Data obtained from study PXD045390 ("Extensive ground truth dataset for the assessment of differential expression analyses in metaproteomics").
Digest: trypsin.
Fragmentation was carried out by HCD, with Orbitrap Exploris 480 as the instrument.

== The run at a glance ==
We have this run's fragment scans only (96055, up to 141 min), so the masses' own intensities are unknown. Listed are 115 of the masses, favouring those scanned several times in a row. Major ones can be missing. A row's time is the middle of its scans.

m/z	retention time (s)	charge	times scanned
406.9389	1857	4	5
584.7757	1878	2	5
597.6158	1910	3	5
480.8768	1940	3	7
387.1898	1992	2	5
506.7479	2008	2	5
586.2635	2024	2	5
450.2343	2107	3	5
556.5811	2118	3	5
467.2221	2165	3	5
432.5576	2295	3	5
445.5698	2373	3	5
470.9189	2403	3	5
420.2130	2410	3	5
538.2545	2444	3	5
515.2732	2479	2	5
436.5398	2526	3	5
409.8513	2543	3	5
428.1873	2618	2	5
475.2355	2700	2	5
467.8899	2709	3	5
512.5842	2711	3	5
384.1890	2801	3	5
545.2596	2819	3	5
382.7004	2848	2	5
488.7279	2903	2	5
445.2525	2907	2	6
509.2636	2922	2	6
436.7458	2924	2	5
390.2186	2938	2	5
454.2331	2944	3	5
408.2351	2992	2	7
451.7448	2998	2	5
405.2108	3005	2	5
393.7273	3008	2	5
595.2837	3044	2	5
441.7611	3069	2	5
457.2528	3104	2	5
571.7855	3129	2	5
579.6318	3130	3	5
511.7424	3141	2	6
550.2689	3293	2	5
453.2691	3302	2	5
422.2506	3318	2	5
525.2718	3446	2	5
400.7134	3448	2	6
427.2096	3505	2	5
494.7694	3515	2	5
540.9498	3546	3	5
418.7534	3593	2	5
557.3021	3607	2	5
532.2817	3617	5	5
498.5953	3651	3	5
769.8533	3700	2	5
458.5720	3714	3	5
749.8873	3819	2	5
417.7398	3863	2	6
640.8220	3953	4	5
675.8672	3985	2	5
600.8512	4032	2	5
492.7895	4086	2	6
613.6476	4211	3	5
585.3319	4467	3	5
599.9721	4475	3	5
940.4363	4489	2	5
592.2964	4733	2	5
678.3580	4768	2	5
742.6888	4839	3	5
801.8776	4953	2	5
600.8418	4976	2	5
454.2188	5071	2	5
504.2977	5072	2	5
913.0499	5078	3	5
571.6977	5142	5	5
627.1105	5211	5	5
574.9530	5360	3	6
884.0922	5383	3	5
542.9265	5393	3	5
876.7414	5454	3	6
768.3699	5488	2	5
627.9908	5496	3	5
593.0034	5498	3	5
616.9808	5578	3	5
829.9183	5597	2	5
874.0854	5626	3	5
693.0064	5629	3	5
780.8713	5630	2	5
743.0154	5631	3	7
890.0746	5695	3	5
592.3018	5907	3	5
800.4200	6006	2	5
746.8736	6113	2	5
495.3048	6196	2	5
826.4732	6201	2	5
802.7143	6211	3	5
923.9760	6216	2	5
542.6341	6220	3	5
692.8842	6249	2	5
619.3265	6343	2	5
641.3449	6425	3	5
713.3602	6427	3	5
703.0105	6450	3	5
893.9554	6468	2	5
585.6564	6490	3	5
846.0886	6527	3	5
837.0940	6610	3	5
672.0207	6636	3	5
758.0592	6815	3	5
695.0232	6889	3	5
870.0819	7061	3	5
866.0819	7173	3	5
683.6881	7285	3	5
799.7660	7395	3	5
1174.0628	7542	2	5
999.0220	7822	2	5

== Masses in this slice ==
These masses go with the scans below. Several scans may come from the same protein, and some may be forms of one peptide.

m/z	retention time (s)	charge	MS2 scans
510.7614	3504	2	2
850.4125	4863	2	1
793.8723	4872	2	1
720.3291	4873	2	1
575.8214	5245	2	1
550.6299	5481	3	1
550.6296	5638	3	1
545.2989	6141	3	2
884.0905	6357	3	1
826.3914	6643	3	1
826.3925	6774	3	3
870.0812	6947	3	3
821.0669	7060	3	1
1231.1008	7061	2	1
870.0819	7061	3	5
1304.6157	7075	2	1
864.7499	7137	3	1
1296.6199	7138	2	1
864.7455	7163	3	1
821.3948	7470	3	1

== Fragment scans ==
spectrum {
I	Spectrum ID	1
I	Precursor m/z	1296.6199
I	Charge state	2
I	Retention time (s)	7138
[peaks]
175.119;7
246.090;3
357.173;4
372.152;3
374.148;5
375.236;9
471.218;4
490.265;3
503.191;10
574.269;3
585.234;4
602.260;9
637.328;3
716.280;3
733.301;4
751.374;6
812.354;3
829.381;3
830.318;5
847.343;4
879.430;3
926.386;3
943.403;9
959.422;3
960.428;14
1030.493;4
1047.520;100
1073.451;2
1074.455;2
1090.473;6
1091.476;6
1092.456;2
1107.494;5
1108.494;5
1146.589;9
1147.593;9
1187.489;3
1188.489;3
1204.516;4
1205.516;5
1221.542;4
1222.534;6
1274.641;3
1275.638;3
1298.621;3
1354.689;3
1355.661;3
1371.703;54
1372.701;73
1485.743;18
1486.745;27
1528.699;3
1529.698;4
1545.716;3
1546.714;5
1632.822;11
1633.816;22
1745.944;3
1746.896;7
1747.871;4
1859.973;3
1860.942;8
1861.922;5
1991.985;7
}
Potential peptides: {"MNQEVMNLFNPQVPAQNFDSIR": "confident"}
Protein: DNA-directed RNA polymerase subunit beta' (rpoC, Q1MIE8, Rhizobium johnstonii)
Interpreted peaks:
175.119,y1
246.090,b2
357.173,internal QEV
372.152,internal NQE
374.148,b3
375.236,y3
471.218,internal NQEV
490.265,y4
503.191,b4
574.269,a5
585.234,b5-NH3
602.260,b5
637.328,y5
716.280,b6-NH3
733.301,b6
751.374,y6
830.318,b7-NH3
847.343,b7
879.430,y7
943.403,b8-NH3
960.428,b8
1030.493,y9-NH3
1047.520,y9
1090.473,b9-NH3
1091.476,b9-NH3 iso1
1107.494,b9
1108.494,b9 iso1
1146.589,y10
1147.593,y10 iso1
1204.516,b10-NH3
1205.516,b10-NH3 iso1
1221.542,b10
1274.641,y11
1275.638,y11 iso1
1371.703,y12
1372.701,y12 iso1
1485.743,y13
1486.745,y13 iso1
1528.699,b13-NH3
1529.698,b13-NH3 iso1
1545.716,b13
1546.714,b13 iso1
1632.822,y14

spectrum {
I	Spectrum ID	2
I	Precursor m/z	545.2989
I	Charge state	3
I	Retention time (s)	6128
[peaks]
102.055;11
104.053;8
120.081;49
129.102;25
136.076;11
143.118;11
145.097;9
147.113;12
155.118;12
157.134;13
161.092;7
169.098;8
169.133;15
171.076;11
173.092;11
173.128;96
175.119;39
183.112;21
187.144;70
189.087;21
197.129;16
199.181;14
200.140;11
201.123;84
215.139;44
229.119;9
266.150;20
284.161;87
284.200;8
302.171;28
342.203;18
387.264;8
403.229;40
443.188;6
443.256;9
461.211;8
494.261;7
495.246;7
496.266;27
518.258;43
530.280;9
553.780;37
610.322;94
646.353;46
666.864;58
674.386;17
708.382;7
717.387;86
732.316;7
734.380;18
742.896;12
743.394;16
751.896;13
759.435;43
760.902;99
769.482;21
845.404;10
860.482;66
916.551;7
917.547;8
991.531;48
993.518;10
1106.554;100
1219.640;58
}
Potential peptides: {"ISTLLDMTLKDVER": "confident"}
Protein: DNA-directed RNA polymerase subunit beta' (rpoC, Q1MIE8, Rhizobium johnstonii)
Interpreted peaks:
102.055,imm. E
104.053,imm. M
161.092,internal ST-CO
171.076,internal ST-H2O
173.128,a2
175.119,y1
183.112,b2-H2O
187.144,internal TL-CO
189.087,internal ST
197.129,internal TL-H2O
201.123,b2
215.139,internal TL
229.119,internal LD
284.161,b3-H2O
302.171,b3
342.203,internal LLD
403.229,y3
461.211,internal LDMT
496.266,y8 2+
518.258,y4
553.780,y9 2+
610.322,y10 2+
646.353,y5
666.864,y11 2+
708.382,y12-H2O 2+
717.387,y12 2+
751.896,y13-H2O 2+
759.435,y6
760.902,y13 2+
860.482,y7
991.531,y8
1106.554,y9
1219.640,y10

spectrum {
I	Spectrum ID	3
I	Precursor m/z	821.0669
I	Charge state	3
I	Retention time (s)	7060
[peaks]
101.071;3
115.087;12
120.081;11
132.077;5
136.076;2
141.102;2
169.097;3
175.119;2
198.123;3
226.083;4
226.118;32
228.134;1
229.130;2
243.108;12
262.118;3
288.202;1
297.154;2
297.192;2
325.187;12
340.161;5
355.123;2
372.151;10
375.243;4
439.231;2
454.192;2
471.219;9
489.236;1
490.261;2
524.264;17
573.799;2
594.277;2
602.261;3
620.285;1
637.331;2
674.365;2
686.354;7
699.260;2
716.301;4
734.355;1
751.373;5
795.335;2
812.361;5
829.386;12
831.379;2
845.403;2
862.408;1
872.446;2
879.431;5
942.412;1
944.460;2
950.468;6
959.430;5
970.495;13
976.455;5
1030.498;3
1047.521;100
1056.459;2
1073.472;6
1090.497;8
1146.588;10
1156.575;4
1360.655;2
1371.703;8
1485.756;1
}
Against scan 1, the neutral mass is about 131.05 Da lighter. Recurring here: scan 1's y4, y5, y6, y7, y9, y10, y12 and y13. Shifted by that mass: that scan's b3 to 243.108 (b2 here), b4 to 372.151 (b3 here), b5 to 471.219 (b4 here), b6 to 602.261 (b5 here), b7 to 716.301 (b6 here).
Potential peptides: {"NQEVMNLFNPQVPAQNFDSIR": "confident"}
Protein: DNA-directed RNA polymerase subunit beta' (rpoC, Q1MIE8, Rhizobium johnstonii)
Interpreted peaks:
101.071,imm. Q
120.081,imm. F
141.102,internal PA-CO
169.097,internal PA
175.119,y1
198.123,internal PQ-CO
226.083,b2-NH3
226.118,internal PQ
228.134,internal NL
243.108,b2
262.118,internal FN
288.202,y2
297.154,internal PAQ
325.187,internal PQV
340.161,internal NPQ
355.123,b3-NH3
372.151,b3
439.231,internal NPQV
454.192,b4-NH3
471.219,b4
490.261,y4
524.264,y9 2+
573.799,y10 2+
602.261,b5
637.331,y5
686.354,y12 2+
716.301,b6
751.373,y6
812.361,b7-NH3
829.386,b7
862.408,y7-NH3
879.431,y7
950.468,y8
959.430,b8-NH3
976.455,b8
1030.498,y9-NH3
1047.521,y9
1073.472,b9-NH3
1090.497,b9
1146.588,y10
1371.703,y12
1485.756,y13

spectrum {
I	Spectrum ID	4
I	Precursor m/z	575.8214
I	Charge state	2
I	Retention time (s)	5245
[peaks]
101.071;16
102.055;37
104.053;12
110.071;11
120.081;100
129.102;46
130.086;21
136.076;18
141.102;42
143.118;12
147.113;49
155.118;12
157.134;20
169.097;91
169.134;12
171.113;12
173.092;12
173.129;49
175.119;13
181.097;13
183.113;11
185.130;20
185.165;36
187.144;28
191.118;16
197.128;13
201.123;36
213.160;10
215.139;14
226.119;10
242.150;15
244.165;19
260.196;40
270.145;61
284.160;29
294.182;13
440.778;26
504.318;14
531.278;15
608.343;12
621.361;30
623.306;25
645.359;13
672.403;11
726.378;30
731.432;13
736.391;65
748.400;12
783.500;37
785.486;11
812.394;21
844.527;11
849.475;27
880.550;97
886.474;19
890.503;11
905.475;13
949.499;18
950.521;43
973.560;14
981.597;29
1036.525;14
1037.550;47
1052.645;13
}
Against scan 2, the neutral mass is about 483.25 Da lighter. The peaks in common include that scan's b2. Moved by the same mass: that scan's y9 to 623.306 (y5 here), y10 to 736.391 (y6 here).
Potential peptides: {"ISTLLDM[Oxidation]TLK": "confident"}
Protein: DNA-directed RNA polymerase subunit beta' (rpoC, Q1MIE8, Rhizobium johnstonii)
Interpreted peaks:
104.053,imm. M
129.102,y1-H2O
130.086,y1-NH3
147.113,y1
173.129,a2
183.113,b2-H2O
201.123,b2
260.196,y2
284.160,b3-H2O
623.306,y5
736.391,y6
849.475,y7
950.521,y8
973.560,y9-CH4SO
1037.550,y9
Likely interfering peptide: PATPPVLVDIK, 2+, precursor 575.35. Ions: b2 169.097, b3 270.145, y7 783.500, y8 880.550, b9 890.503, y9 981.597

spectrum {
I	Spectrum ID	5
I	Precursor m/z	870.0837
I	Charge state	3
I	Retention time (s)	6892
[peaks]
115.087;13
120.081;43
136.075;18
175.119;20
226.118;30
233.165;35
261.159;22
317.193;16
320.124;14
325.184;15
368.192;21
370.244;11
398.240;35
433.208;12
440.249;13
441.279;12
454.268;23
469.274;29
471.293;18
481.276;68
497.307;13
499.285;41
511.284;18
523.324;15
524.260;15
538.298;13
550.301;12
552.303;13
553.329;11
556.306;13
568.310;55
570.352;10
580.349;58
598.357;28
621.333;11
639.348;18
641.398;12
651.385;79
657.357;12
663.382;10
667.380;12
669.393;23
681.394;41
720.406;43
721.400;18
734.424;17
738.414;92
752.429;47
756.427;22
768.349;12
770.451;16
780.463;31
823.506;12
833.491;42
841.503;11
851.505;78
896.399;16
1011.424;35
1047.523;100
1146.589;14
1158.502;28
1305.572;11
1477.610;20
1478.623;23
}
Relative to scan 1, the neutral mass is about 16.00 Da heavier. The peaks in common include that scan's y1, y9 and y10.
Potential peptides: {"MNQEVM[Oxidation]NLFNPQVPAQNFDSIR": "tentative", "M[Oxidation]NQEVMNLFNPQVPAQNFDSIR": "doubtful"}
Protein: DNA-directed RNA polymerase subunit beta' (rpoC, Q1MIE8, Rhizobium johnstonii), if the peptide is right
Interpreted peaks (best match):
120.081,imm. F
175.119,y1
524.260,y9 2+
1047.523,y9
1146.589,y10
Likely interfering peptide: LFGDFFDQC[Carbamidomethyl]YQAAR, 2+, precursor 869.39. Ions: b2 261.159, y3 317.193, b4 433.208, y6 768.349, y7 896.399, y8 1011.424, y9 1158.502, y10 1305.572, y12 1477.610

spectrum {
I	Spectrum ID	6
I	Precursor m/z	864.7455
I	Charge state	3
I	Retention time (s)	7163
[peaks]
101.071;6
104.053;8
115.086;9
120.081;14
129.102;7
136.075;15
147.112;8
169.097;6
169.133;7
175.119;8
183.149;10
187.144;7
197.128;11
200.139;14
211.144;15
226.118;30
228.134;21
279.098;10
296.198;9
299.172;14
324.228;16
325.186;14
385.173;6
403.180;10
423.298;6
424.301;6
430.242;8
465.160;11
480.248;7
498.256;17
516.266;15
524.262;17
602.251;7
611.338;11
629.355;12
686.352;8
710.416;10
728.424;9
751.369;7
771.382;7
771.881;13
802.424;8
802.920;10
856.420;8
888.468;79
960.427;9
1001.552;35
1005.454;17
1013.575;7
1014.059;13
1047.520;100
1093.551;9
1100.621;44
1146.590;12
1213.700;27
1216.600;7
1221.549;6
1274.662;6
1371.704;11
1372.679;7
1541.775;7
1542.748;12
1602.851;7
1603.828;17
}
Same neutral mass as scan 1, in a different charge state and at about the same time. Shared peaks include that scan's b8, b10, y1, y6, y9, y10, y11 and y12.
Potential peptides: {"MNQEVMNLFNPQVPAQNFDSIR": "fairly confident"}
Protein: DNA-directed RNA polymerase subunit beta' (rpoC, Q1MIE8, Rhizobium johnstonii)
Interpreted peaks:
101.071,imm. Q
104.053,imm. M
120.081,imm. F
175.119,y1
325.186,internal PQV
524.262,y9 2+
602.251,b5
686.352,y12 2+
751.369,y6
960.427,b8
1047.520,y9
1146.590,y10
1221.549,b10
1274.662,y11
1371.704,y12
Likely interfering peptide: SVDTLIVIPNQNLFR, 2+, precursor 864.99. Ions: b4 403.180, b5 516.266, b6 629.355, y7 888.468, y8 1001.552, y9 1100.621, y10 1213.700

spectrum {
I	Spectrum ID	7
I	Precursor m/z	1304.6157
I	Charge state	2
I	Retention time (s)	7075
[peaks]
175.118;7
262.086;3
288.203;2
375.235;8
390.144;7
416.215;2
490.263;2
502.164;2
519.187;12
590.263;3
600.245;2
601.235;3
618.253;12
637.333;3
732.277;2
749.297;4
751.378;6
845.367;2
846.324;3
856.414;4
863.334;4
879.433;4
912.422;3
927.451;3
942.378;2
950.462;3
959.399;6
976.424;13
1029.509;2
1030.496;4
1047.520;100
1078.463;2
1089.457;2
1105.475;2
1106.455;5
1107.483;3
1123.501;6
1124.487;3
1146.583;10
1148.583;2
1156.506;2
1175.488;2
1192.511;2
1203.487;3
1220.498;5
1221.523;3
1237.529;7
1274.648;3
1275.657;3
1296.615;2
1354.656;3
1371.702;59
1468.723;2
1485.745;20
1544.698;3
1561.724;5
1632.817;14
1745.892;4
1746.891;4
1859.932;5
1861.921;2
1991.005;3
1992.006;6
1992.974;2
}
Compared with scan 1, this peptide measures about 15.99 Da heavier. Recurring here: scan 1's y6, y7, y9, y10, y11, y12, y13 and y14. Shifted by that mass: that scan's b2 to 262.086, b3 to 390.144, b4 to 519.187, b5 to 618.253, b6 to 749.297.
Potential peptides: {"M[Oxidation]NQEVMNLFNPQVPAQNFDSIR": "confident"}
Protein: DNA-directed RNA polymerase subunit beta' (rpoC, Q1MIE8, Rhizobium johnstonii)
Interpreted peaks:
175.118,y1
262.086,b2
288.203,y2
375.235,y3
390.144,b3
490.263,y4
502.164,b4-NH3
519.187,b4
590.263,a5
600.245,b5-H2O
601.235,b5-NH3
618.253,b5
637.333,y5
732.277,b6-NH3
749.297,b6
751.378,y6
846.324,b7-NH3
863.334,b7
879.433,y7
912.422,b8-CH4SO
950.462,y8
959.399,b8-NH3
976.424,b8
1029.509,y9-H2O
1030.496,y9-NH3
1047.520,y9
1105.475,b9-H2O
1106.455,b9-NH3
1123.501,b9
1146.583,y10
1220.498,b10-NH3
1237.529,b10
1274.648,y11
1275.657,y11 iso1
1354.656,y12-NH3
1371.702,y12
1468.723,y13-NH3
1485.745,y13
1544.698,b13-NH3
1561.724,b13
1632.817,y14
1745.892,y15
1746.891,y15 iso1
1859.932,y16
1991.005,y17
1992.006,y17 iso1

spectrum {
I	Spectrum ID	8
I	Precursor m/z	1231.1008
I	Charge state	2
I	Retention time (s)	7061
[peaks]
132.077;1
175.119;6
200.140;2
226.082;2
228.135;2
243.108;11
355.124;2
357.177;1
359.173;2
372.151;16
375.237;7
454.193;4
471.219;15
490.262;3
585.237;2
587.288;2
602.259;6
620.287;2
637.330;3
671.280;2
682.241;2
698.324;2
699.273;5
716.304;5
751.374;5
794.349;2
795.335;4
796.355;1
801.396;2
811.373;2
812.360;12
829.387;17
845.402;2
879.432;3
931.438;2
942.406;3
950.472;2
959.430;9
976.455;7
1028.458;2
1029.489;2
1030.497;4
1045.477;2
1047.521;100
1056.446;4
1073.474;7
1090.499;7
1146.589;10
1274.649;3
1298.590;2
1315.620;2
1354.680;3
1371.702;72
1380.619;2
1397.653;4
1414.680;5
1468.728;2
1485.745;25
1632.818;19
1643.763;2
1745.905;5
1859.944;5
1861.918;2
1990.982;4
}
The same neutral mass as scan 3, at another charge and at about the same time. The peaks in common include that scan's y5, y6, y7, y8, y9, y10, y12 and y13.
Potential peptides: {"NQEVMNLFNPQVPAQNFDSIR": "confident"}
Protein: DNA-directed RNA polymerase subunit beta' (rpoC, Q1MIE8, Rhizobium johnstonii)
Interpreted peaks:
175.119,y1
200.140,internal NL-CO
226.082,b2-NH3
228.135,internal NL
243.108,b2
355.124,b3-NH3
357.177,internal QEV
359.173,internal MNL
372.151,b3
375.237,y3
454.193,b4-NH3
471.219,b4
490.262,y4
585.237,b5-NH3
602.259,b5
637.330,y5
699.273,b6-NH3
716.304,b6
751.374,y6
801.396,a7
811.373,b7-H2O
812.360,b7-NH3
829.387,b7
879.432,y7
950.472,y8
959.430,b8-NH3
976.455,b8
1030.497,y9-NH3
1047.521,y9
1073.474,b9-NH3
1090.499,b9
1146.589,y10
1274.649,y11
1298.590,b11-NH3
1315.620,b11
1354.680,y12-NH3
1371.702,y12
1397.653,b12-NH3
1414.680,b12
1468.728,y13-NH3
1485.745,y13
1632.818,y14
1745.905,y15
1859.944,y16
1990.982,y17

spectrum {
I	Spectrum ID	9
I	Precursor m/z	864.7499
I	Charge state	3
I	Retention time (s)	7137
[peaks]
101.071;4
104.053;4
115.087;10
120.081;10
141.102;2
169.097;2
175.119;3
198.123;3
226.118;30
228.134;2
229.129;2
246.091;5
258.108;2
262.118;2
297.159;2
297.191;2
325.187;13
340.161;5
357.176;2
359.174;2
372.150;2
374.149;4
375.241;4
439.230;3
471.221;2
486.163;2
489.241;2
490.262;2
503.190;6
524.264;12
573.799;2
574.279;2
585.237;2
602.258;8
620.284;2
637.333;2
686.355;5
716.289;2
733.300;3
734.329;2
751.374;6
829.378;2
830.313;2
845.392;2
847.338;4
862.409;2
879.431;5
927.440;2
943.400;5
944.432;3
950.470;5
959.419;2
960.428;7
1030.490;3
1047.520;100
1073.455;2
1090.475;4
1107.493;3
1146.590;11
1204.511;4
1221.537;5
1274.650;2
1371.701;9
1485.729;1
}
The same neutral mass as scan 1, in a different charge state and at about the same time. Shared peaks include that scan's y4, y5, y6, y7, y9, y10, y11 and y12.
Potential peptides: {"MNQEVMNLFNPQVPAQNFDSIR": "confident"}
Protein: DNA-directed RNA polymerase subunit beta' (rpoC, Q1MIE8, Rhizobium johnstonii)
Interpreted peaks:
101.071,imm. Q
104.053,imm. M
120.081,imm. F
141.102,internal PA-CO
169.097,internal PA
175.119,y1
198.123,internal PQ-CO
226.118,internal PQ
228.134,internal NL
246.091,b2
258.108,internal QE
262.118,internal FN
325.187,internal PQV
340.161,internal NPQ
357.176,internal QEV
359.174,internal MNL
372.150,internal NQE
374.149,b3
439.230,internal NPQV
471.221,internal NQEV
486.163,b4-NH3
490.262,y4
503.190,b4
524.264,y9 2+
573.799,y10 2+
585.237,b5-NH3
602.258,b5
637.333,y5
686.355,y12 2+
733.300,b6
751.374,y6
830.313,b7-NH3
847.338,b7
862.409,y7-NH3
879.431,y7
943.400,b8-NH3
950.470,y8
960.428,b8
1030.490,y9-NH3
1047.520,y9
1090.475,b9-NH3
1107.493,b9
1146.590,y10
1204.511,b10-NH3
1221.537,b10
1274.650,y11
1371.701,y12

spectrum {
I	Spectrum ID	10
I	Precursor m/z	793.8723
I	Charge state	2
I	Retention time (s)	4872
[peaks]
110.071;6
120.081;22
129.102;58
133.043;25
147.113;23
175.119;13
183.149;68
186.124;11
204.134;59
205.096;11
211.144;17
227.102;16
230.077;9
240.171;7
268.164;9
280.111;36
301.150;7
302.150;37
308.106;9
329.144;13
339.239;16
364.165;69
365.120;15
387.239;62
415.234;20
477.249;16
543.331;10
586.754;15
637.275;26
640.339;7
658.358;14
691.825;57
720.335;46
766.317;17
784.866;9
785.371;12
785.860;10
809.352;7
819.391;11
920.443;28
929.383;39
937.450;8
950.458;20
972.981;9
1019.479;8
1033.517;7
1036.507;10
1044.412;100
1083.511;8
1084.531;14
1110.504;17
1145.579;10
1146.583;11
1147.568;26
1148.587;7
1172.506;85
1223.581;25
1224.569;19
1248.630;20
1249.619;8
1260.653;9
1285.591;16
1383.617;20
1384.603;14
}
Potential peptides: {"FGPIKDYEC[Carbamidomethyl]LC[Carbamidomethyl]GK": "confident"}
Protein: DNA-directed RNA polymerase subunit beta' (rpoC, Q1MIE8, Rhizobium johnstonii)
Interpreted peaks:
120.081,imm. F
129.102,y1-H2O
133.043,imm. C(cam)
147.113,y1
183.149,internal PI-CO
186.124,y2-H2O
204.134,y2
205.096,b2
211.144,internal PI
268.164,internal GPI
302.150,b3
339.239,internal PIK
364.165,y3
387.239,a4
415.234,b4
477.249,y4
543.331,b5
586.754,y9 2+
637.275,y5
640.339,b6-H2O
658.358,b6
691.825,y11 2+
720.335,y12 2+
766.317,y6
784.866,prec-H2O 2+
785.371,prec-H2O 2+ iso1
929.383,y7
950.458,b8
1044.412,y8
1172.506,y9
1223.581,b10
1285.591,y10
1383.617,b11

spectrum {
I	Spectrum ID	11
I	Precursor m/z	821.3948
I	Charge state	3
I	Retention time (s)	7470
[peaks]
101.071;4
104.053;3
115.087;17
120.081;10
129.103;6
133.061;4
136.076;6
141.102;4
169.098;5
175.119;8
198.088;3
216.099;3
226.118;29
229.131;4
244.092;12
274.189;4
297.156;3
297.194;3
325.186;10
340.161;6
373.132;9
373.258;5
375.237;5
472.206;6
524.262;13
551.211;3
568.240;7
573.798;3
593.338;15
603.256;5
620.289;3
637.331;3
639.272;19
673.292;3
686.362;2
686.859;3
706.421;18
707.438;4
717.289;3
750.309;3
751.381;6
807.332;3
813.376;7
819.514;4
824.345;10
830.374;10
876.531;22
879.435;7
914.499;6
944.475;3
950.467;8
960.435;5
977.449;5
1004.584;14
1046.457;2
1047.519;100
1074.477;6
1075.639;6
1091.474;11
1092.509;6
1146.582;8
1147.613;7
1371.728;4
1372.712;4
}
Compared with scan 8, the neutral mass is about 0.98 Da heavier. The peaks in common include that scan's y3, y5, y6, y7, y8, y9, y10 and y12. Moved by the same mass: that scan's b3 to 373.132, b4 to 472.206, b6 to 717.289, b7 to 830.374, b8 to 977.449.
Potential peptides: {"N[Deamidated]QEVMNLFNPQVPAQNFDSIR": "fairly confident"}
Protein: DNA-directed RNA polymerase subunit beta' (rpoC, Q1MIE8, Rhizobium johnstonii)
Interpreted peaks:
101.071,imm. Q
104.053,imm. M
120.081,imm. F
141.102,internal PA-CO
169.098,internal PA
175.119,y1
216.099,a2
226.118,internal PQ
244.092,b2
297.156,internal PAQ
325.186,internal PQV
340.161,internal NPQ
373.132,b3
375.237,y3
472.206,b4
524.262,y9 2+
573.798,y10 2+
603.256,b5
637.331,y5
673.292,internal PAQNFD
686.362,y12 2+
686.859,y12 2+ iso1
717.289,b6
751.381,y6
830.374,b7
879.435,y7
950.467,y8
977.449,b8
1047.519,y9
1074.477,b9-NH3
1091.474,b9
1146.582,y10
1371.728,y12

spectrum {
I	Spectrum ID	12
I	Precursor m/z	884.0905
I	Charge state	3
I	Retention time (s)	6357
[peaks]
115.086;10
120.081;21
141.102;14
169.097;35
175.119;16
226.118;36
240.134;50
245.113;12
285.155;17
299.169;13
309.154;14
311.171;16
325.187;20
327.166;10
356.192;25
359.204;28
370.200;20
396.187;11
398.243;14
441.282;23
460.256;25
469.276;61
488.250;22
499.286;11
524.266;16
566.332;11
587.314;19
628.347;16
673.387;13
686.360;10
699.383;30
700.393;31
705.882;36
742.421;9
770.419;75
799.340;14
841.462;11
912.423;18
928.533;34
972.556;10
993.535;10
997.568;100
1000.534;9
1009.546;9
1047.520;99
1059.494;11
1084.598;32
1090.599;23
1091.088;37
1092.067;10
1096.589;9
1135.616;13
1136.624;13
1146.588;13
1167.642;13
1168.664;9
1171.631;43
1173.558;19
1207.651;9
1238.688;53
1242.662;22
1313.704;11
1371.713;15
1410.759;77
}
Relative to scan 7, the neutral mass is about 42.03 Da heavier. Recurring here: scan 7's y1, y9, y10 and y12.
Potential peptides: {"[Acetyl]-MNQEVM[Oxidation]NLFNPQVPAQNFDSIR": "tentative", "[Acetyl]-M[Oxidation]NQEVMNLFNPQVPAQNFDSIR": "doubtful"}
Protein: DNA-directed RNA polymerase subunit beta' (rpoC, Q1MIE8, Rhizobium johnstonii), if the peptide is right
Interpreted peaks (best match):
120.081,imm. F
175.119,y1
524.266,y9 2+
686.360,y12 2+
1047.520,y9
1146.588,y10
1173.558,y20-NH3 2+
1371.713,y12

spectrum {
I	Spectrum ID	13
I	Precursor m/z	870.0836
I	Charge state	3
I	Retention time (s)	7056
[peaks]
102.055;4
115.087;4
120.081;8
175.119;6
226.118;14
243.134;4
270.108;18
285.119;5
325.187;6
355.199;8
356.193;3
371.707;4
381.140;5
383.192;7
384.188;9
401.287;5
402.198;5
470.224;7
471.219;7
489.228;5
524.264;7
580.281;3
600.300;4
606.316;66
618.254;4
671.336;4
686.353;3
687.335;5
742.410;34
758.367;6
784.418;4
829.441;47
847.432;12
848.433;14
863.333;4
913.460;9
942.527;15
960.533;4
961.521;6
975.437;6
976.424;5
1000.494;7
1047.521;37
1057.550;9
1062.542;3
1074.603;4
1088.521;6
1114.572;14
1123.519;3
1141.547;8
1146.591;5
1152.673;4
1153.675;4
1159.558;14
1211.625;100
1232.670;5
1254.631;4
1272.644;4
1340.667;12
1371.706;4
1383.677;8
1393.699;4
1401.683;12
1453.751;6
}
The same neutral mass as scan 7, in a different charge state and at about the same time. Shared peaks include scan 7's b5, b7, b8, y1, y9, y10 and y12.
Potential peptides: {"M[Oxidation]NQEVMNLFNPQVPAQNFDSIR": "fairly confident", "MNQEVM[Oxidation]NLFNPQVPAQNFDSIR": "doubtful"}
Protein: DNA-directed RNA polymerase subunit beta' (rpoC, Q1MIE8, Rhizobium johnstonii)
Interpreted peaks (best match):
102.055,imm. E
120.081,imm. F
175.119,y1
524.264,y9 2+
618.254,b5
686.353,y12 2+
863.333,b7
976.424,b8
1047.521,y9
1146.591,y10
1371.706,y12

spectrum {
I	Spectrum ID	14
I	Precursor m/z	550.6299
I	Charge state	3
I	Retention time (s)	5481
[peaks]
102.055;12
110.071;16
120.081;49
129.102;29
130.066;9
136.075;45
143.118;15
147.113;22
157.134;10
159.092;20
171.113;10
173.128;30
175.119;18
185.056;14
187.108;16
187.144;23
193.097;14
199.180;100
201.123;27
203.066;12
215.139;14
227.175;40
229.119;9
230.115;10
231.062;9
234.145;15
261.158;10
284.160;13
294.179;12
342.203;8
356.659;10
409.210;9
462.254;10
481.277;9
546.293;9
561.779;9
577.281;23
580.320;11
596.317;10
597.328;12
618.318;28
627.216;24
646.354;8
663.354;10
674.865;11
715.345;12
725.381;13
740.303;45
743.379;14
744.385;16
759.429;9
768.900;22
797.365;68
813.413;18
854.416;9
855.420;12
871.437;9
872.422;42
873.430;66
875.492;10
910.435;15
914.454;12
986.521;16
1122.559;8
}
Relative to scan 2, the neutral mass is about 15.99 Da heavier. The peaks in common include that scan's b2, y1, y5 and y6. Shifted by that mass, divided by the ion's charge: that scan's y9 to 1122.559, y9 2+ to 561.779, y10 2+ to 618.318, y11 2+ to 674.865, y12 2+ to 725.381.
Potential peptides: {"ISTLLDM[Oxidation]TLKDVER": "confident"}
Protein: DNA-directed RNA polymerase subunit beta' (rpoC, Q1MIE8, Rhizobium johnstonii)
Interpreted peaks:
102.055,imm. E
173.128,a2
175.119,y1
201.123,b2
284.160,b3-H2O
342.203,internal LLD
561.779,y9 2+
618.318,y10 2+
646.354,y5
674.865,y11 2+
725.381,y12 2+
759.429,y6
768.900,y13 2+
873.430,b8-H2O
986.521,b9-H2O
1122.559,y9

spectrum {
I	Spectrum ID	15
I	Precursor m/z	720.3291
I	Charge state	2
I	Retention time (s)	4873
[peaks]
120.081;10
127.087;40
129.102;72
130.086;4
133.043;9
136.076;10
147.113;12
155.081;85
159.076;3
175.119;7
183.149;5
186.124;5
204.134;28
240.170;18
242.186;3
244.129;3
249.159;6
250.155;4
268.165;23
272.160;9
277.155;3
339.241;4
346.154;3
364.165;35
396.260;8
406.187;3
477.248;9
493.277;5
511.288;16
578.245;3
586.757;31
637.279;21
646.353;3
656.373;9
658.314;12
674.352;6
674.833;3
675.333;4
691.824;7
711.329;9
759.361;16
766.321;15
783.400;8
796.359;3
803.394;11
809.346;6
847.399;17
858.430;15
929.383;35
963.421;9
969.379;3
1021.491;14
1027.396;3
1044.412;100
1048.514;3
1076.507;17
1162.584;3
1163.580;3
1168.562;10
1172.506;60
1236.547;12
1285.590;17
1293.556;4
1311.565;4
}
Relative to scan 10, the neutral mass is about 147.09 Da lighter. Shared peaks include scan 10's y5, y6, y7, y8, y9, y9 2+, y10 and y11 2+. Shifted by that mass: scan 10's b10 to 1076.507 (b9 here), b11 to 1236.547 (b10 here).
Potential peptides: {"GPIKDYEC[Carbamidomethyl]LC[Carbamidomethyl]GK": "fairly confident"}
Protein: DNA-directed RNA polymerase subunit beta' (rpoC, Q1MIE8, Rhizobium johnstonii)
Interpreted peaks:
127.087,a2
129.102,y1-H2O
130.086,y1-NH3
133.043,imm. C(cam)
136.076,imm. Y
147.113,y1
155.081,b2
186.124,y2-H2O
204.134,y2
240.170,a3
242.186,internal IK
244.129,internal KD
250.155,b3-H2O
268.165,b3
339.241,internal PIK
346.154,y3-H2O
364.165,y3
396.260,b4
477.248,y4
493.277,b5-H2O
511.288,b5
578.245,y9-NH3 2+
586.757,y9 2+
637.279,y5
646.353,a6
674.352,b6
691.824,y11 2+
711.329,prec-H2O 2+
766.321,y6
803.394,b7
929.383,y7
963.421,b8
1044.412,y8
1048.514,a9
1076.507,b9
1172.506,y9
1236.547,b10
1285.590,y10
1293.556,b11

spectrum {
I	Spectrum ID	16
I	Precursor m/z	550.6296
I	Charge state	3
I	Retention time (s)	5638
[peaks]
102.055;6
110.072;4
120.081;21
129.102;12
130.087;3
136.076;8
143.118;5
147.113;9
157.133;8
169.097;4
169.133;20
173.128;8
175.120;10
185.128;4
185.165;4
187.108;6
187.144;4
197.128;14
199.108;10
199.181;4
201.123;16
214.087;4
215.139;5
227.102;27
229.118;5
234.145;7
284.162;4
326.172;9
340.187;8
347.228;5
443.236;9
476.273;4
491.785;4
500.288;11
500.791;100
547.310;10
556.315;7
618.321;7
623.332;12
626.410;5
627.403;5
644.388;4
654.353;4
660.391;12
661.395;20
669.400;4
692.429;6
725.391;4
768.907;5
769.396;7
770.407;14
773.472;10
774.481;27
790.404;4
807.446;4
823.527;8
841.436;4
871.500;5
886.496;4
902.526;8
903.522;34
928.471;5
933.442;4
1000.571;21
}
Same precursor as scan 14, but 3 min later. The peaks in common include scan 14's b2, y1, y10 2+, y12 2+ and y13 2+.
Potential peptides: {"ISTLLDM[Oxidation]TLKDVER": "fairly confident"}
Protein: DNA-directed RNA polymerase subunit beta' (rpoC, Q1MIE8, Rhizobium johnstonii)
Interpreted peaks:
102.055,imm. E
173.128,a2
175.120,y1
201.123,b2
284.162,b3-H2O
618.321,y10 2+
725.391,y12 2+
768.907,y13 2+
790.404,b7
Likely interfering peptide: VPEIIAELSK, 2+, precursor 549.82. Ions: y1 147.113, b2 197.128, y2 234.145, b3 326.172, y3 347.228, y4 476.273, y5 547.310, y6 660.391, y8 902.526

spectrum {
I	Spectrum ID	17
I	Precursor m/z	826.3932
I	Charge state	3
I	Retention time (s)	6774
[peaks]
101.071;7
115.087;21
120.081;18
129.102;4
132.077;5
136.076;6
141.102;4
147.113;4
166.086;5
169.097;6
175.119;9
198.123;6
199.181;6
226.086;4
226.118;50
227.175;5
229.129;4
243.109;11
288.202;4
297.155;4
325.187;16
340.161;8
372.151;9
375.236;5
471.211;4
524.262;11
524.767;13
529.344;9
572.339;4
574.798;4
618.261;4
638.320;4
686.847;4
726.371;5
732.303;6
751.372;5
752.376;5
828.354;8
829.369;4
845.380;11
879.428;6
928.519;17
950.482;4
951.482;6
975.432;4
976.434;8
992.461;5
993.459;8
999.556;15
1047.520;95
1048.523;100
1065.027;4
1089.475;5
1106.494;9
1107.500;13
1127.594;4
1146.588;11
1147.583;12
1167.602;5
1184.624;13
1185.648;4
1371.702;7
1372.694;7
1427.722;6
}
Against scan 8, this peptide measures about 15.97 Da heavier. Recurring here: that scan's y1, y3, y6, y7, y8, y9, y10 and y12. Moved by the same mass: scan 8's b9 to 1106.494.
Potential peptides: {"NQEVM[Oxidation]NLFNPQVPAQNFDSIR": "fairly confident"}
Protein: DNA-directed RNA polymerase subunit beta' (rpoC, Q1MIE8, Rhizobium johnstonii)
Interpreted peaks:
101.071,imm. Q
120.081,imm. F
175.119,y1
226.086,b2-NH3
243.109,b2
288.202,y2
297.155,internal PAQ
325.187,internal PQV
340.161,internal NPQ
372.151,b3
375.236,y3
524.262,y9 2+
524.767,y9 2+ iso1
618.261,b5
732.303,b6
751.372,y6
828.354,b7-NH3
845.380,b7
879.428,y7
950.482,y8
975.432,b8-NH3
992.461,b8
1047.520,y9
1048.523,y9 iso1
1089.475,b9-NH3
1106.494,b9
1107.500,b9 iso1
1146.588,y10
1147.583,y10 iso1
1371.702,y12
1372.694,y12 iso1

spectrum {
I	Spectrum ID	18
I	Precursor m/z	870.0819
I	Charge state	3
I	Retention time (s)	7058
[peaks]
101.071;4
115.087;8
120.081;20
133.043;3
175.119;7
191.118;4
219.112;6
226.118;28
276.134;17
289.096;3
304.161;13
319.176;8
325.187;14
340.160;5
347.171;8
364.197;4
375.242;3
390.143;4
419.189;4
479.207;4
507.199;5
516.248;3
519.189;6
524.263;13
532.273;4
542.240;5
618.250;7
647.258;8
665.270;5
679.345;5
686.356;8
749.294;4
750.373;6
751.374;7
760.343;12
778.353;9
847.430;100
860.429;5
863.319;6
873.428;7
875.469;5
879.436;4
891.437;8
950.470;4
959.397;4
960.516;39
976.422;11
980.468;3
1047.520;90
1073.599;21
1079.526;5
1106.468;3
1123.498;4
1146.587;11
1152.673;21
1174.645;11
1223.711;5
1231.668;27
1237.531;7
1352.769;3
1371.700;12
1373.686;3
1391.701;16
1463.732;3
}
The same precursor as scan 13 and at about the same time. Shared peaks include that scan's b5, b8, y1, y9, y9 2+, y10, y12 and y12 2+.
Potential peptides: {"M[Oxidation]NQEVMNLFNPQVPAQNFDSIR": "confident"}
Protein: DNA-directed RNA polymerase subunit beta' (rpoC, Q1MIE8, Rhizobium johnstonii)
Interpreted peaks:
101.071,imm. Q
120.081,imm. F
175.119,y1
325.187,internal PQV
340.160,internal NPQ
390.143,b3
519.189,b4
524.263,y9 2+
618.250,b5
686.356,y12 2+
749.294,b6
751.374,y6
879.436,y7
950.470,y8
959.397,b8-NH3
976.422,b8
1047.520,y9
1106.468,b9-NH3
1123.498,b9
1146.587,y10
1237.531,b10
1371.700,y12
Likely interfering peptide: FAGAC[Carbamidomethyl]GTIIPAFLDER, 2+, precursor 869.44. Ions: b2 219.112, b3 276.134, y2 304.161, b4 347.171, y3 419.189, b5 507.199, y4 532.273, b7 665.270, y5 679.345, y6 750.373, b8 778.353, y7 847.430, b9 891.437, y8 960.516, y9 1073.599, y10 1174.645, y11 1231.668, y12 1391.701

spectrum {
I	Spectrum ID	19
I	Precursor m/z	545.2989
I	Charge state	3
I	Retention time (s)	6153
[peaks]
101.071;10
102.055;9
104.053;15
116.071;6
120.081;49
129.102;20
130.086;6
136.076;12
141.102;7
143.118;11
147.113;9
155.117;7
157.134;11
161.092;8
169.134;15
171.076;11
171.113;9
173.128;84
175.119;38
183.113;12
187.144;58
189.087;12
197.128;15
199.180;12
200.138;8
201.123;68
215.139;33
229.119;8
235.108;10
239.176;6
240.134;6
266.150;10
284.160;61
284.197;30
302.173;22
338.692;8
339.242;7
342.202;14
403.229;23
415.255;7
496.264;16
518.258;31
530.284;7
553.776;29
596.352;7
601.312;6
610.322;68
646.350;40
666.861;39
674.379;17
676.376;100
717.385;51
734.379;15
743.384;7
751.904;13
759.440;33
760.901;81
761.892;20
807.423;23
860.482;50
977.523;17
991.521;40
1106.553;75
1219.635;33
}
The same precursor as scan 2 and at about the same time. The peaks in common include that scan's y8 2+, y9, y9 2+, y10, y10 2+, y11 2+, y12 2+ and y13 2+.
Potential peptides: {"ISTLLDMTLKDVER": "confident"}
Protein: DNA-directed RNA polymerase subunit beta' (rpoC, Q1MIE8, Rhizobium johnstonii)
Interpreted peaks:
102.055,imm. E
104.053,imm. M
161.092,internal ST-CO
171.076,internal ST-H2O
173.128,a2
175.119,y1
183.113,b2-H2O
187.144,internal TL-CO
189.087,internal ST
197.128,internal TL-H2O
201.123,b2
215.139,internal TL
229.119,internal LD
284.160,b3-H2O
302.173,b3
342.202,internal LLD
403.229,y3
415.255,b4
496.264,y8 2+
518.258,y4
553.776,y9 2+
601.312,y10-H2O 2+
610.322,y10 2+
646.350,y5
666.861,y11 2+
717.385,y12 2+
751.904,y13-H2O 2+
759.440,y6
760.901,y13 2+
860.482,y7
991.521,y8
1106.553,y9
1219.635,y10
Likely interfering peptide: IGIMPGSIFR, 2+, precursor 545.81. Ions: b2 171.113, b3 284.197, y6 676.376, y7 807.423, y9 977.523

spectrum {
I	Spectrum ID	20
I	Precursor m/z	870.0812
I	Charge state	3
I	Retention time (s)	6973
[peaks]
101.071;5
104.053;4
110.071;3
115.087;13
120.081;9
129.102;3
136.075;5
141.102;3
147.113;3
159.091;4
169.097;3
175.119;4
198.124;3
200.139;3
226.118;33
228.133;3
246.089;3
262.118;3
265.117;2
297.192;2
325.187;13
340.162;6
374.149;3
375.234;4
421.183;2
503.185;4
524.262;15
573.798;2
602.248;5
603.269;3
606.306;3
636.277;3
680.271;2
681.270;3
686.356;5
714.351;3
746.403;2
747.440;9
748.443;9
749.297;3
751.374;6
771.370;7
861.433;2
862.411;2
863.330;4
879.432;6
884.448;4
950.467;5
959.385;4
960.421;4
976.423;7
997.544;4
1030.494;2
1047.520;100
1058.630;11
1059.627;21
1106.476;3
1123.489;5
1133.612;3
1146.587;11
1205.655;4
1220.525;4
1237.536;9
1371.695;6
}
The same precursor as scan 18. A modification may sit on another residue here, which would move the fragments between the two sites. The peaks in common include that scan's y6, y7, y8, y9, y9 2+, y10, y12 and y12 2+.
Potential peptides: {"MNQEVM[Oxidation]NLFNPQVPAQNFDSIR": "confident"}
Protein: DNA-directed RNA polymerase subunit beta' (rpoC, Q1MIE8, Rhizobium johnstonii)
Interpreted peaks:
101.071,imm. Q
104.053,imm. M
120.081,imm. F
141.102,internal PA-CO
169.097,internal PA
175.119,y1
198.124,internal PQ-CO
200.139,internal NL-CO
226.118,internal PQ
228.133,internal NL
246.089,b2
262.118,internal FN
325.187,internal PQV
340.162,internal NPQ
374.149,b3
375.234,y3
503.185,b4
524.262,y9 2+
573.798,y10 2+
686.356,y12 2+
749.297,b6
751.374,y6
861.433,y7-H2O
862.411,y7-NH3
863.330,b7
879.432,y7
950.467,y8
959.385,b8-NH3
976.423,b8
1030.494,y9-NH3
1047.520,y9
1106.476,b9-NH3
1123.489,b9
1146.587,y10
1237.536,b10
1371.695,y12

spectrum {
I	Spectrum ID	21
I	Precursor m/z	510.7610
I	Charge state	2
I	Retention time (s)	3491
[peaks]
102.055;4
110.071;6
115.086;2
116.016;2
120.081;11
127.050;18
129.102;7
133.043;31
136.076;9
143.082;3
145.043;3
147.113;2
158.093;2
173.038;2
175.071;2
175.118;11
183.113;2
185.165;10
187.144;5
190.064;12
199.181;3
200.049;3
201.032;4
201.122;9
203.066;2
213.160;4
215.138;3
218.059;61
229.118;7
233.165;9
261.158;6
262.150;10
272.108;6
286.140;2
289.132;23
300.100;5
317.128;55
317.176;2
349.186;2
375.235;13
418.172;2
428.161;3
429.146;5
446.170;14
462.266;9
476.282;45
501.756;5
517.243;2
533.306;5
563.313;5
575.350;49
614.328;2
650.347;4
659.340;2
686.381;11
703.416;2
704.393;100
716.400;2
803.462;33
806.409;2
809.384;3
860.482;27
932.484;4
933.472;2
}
Potential peptides: {"C[Carbamidomethyl]GVEVTLSR": "confident"}
Protein: DNA-directed RNA polymerase subunit beta' (rpoC, Q1MIE8, Rhizobium johnstonii)
Interpreted peaks:
102.055,imm. E
133.043,a1
158.093,y1-NH3
175.118,y1
183.113,internal VT-H2O
187.144,internal TL-CO
190.064,a2
200.049,b2-H2O
201.122,internal VT
215.138,internal TL
218.059,b2
229.118,internal VE
262.150,y2
286.140,internal GVE
289.132,a3
317.128,b3
375.235,y3
418.172,a4
428.161,b4-H2O
446.170,b4
476.282,y4
501.756,prec-H2O 2+
575.350,y5
686.381,y6-H2O
704.393,y6
803.462,y7
860.482,y8

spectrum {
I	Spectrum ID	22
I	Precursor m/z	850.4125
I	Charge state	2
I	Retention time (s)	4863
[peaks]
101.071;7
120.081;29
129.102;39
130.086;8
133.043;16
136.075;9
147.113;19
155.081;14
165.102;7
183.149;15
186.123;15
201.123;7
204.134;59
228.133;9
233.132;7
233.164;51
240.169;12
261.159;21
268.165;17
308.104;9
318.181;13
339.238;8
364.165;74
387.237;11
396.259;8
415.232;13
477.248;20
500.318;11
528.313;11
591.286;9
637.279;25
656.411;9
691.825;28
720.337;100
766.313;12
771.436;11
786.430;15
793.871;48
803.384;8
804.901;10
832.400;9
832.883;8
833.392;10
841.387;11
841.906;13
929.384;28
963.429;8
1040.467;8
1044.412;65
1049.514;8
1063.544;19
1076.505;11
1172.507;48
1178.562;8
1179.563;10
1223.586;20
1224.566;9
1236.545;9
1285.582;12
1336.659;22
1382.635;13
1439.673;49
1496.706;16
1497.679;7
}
Compared with scan 10, this peptide measures about 113.08 Da heavier. Shared peaks include that scan's y5, y6, y7, y8, y9, y10, y11 2+ and y12 2+. Shifted by that mass: scan 10's b2 to 318.181 (b3 here), b3 to 415.232 (b4 here), b4 to 528.313 (b5 here), b5 to 656.411 (b6 here), b6 to 771.436 (b7 here).
Potential peptides: {"IFGPIKDYEC[Carbamidomethyl]LC[Carbamidomethyl]GK": "confident"}
Protein: DNA-directed RNA polymerase subunit beta' (rpoC, Q1MIE8, Rhizobium johnstonii)
Interpreted peaks:
120.081,imm. F
129.102,y1-H2O
130.086,y1-NH3
133.043,imm. C(cam)
136.075,imm. Y
147.113,y1
155.081,internal GP
186.123,y2-H2O
204.134,y2
233.164,a2
261.159,b2
268.165,internal GPI
318.181,b3
339.238,internal PIK
364.165,y3
387.237,a4
396.259,internal GPIK
415.232,b4
477.248,y4
500.318,a5
528.313,b5
637.279,y5
656.411,b6
691.825,y11 2+
720.337,y12 2+
766.313,y6
771.436,b7
793.871,y13 2+
841.906,prec-NH3 2+
929.384,y7
1044.412,y8
1063.544,b9
1172.507,y9
1223.586,b10
1285.582,y10
1336.659,b11
1382.635,y11
1439.673,y12
1496.706,b12

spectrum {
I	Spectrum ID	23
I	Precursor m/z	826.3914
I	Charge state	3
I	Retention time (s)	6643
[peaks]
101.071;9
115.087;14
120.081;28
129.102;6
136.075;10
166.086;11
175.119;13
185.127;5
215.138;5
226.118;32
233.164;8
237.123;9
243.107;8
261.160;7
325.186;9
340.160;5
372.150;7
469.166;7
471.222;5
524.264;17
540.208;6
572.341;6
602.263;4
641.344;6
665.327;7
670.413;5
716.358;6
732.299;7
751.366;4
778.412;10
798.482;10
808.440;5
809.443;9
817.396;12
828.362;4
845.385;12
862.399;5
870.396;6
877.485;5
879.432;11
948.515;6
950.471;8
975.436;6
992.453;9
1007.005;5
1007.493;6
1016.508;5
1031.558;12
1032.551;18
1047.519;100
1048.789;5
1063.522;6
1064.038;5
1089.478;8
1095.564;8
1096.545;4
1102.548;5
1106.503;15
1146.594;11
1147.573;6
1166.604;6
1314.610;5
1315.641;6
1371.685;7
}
The same precursor as scan 17, but 2 min earlier. Recurring here: that scan's y1, y6, y7, y8, y9, y9 2+, y10 and y12.
Potential peptides: {"NQEVM[Oxidation]NLFNPQVPAQNFDSIR": "fairly confident"}
Protein: DNA-directed RNA polymerase subunit beta' (rpoC, Q1MIE8, Rhizobium johnstonii)
Interpreted peaks:
101.071,imm. Q
120.081,imm. F
175.119,y1
226.118,internal PQ
233.164,internal LF-CO
237.123,y4-NH3 2+
243.107,b2
261.160,internal LF
325.186,internal PQV
340.160,internal NPQ
372.150,b3
471.222,b4
524.264,y9 2+
732.299,b6
751.366,y6
828.362,b7-NH3
845.385,b7
862.399,y7-NH3
879.432,y7
950.471,y8
975.436,b8-NH3
992.453,b8
1047.519,y9
1089.478,b9-NH3
1106.503,b9
1146.594,y10
1371.685,y12

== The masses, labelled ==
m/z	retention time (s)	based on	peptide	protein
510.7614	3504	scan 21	C[Carbamidomethyl]GVEVTLSR	rpoC
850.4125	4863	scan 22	IFGPIKDYEC[Carbamidomethyl]LC[Carbamidomethyl]GK	rpoC
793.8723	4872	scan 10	FGPIKDYEC[Carbamidomethyl]LC[Carbamidomethyl]GK	rpoC
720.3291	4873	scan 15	GPIKDYEC[Carbamidomethyl]LC[Carbamidomethyl]GK	rpoC
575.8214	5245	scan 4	ISTLLDM[Oxidation]TLK	rpoC
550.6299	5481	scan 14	ISTLLDM[Oxidation]TLKDVER	rpoC
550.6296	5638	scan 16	ISTLLDM[Oxidation]TLKDVER	rpoC
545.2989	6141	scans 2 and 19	ISTLLDMTLKDVER	rpoC
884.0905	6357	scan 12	[Acetyl]-MNQEVM[Oxidation]NLFNPQVPAQNFDSIR (uncertain)	rpoC, if the peptide is right
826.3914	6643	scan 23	NQEVM[Oxidation]NLFNPQVPAQNFDSIR	rpoC
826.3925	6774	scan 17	NQEVM[Oxidation]NLFNPQVPAQNFDSIR	rpoC
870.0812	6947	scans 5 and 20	MNQEVM[Oxidation]NLFNPQVPAQNFDSIR	rpoC
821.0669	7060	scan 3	NQEVMNLFNPQVPAQNFDSIR	rpoC
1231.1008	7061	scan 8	NQEVMNLFNPQVPAQNFDSIR	rpoC
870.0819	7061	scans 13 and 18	M[Oxidation]NQEVMNLFNPQVPAQNFDSIR	rpoC
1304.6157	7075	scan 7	M[Oxidation]NQEVMNLFNPQVPAQNFDSIR	rpoC
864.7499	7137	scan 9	MNQEVMNLFNPQVPAQNFDSIR	rpoC
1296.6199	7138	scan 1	MNQEVMNLFNPQVPAQNFDSIR	rpoC
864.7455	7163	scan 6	MNQEVMNLFNPQVPAQNFDSIR	rpoC
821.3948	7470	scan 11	N[Deamidated]QEVMNLFNPQVPAQNFDSIR	rpoC

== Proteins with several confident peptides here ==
- Scans 1, 2, 3, 4, 6, 7, 8, 9, 10, 11, 13, 14, 15, 16, 17, 18, 19, 20, 21, 22 and 23: 8 peptides of DNA-directed RNA polymerase subunit beta' (rpoC, Q1MIE8, Rhizobium johnstonii). These scans cover residues 1-22, 62-75, 89-97 and 125-138 of its 1402 residues. Scans 5 and 12 may belong here too.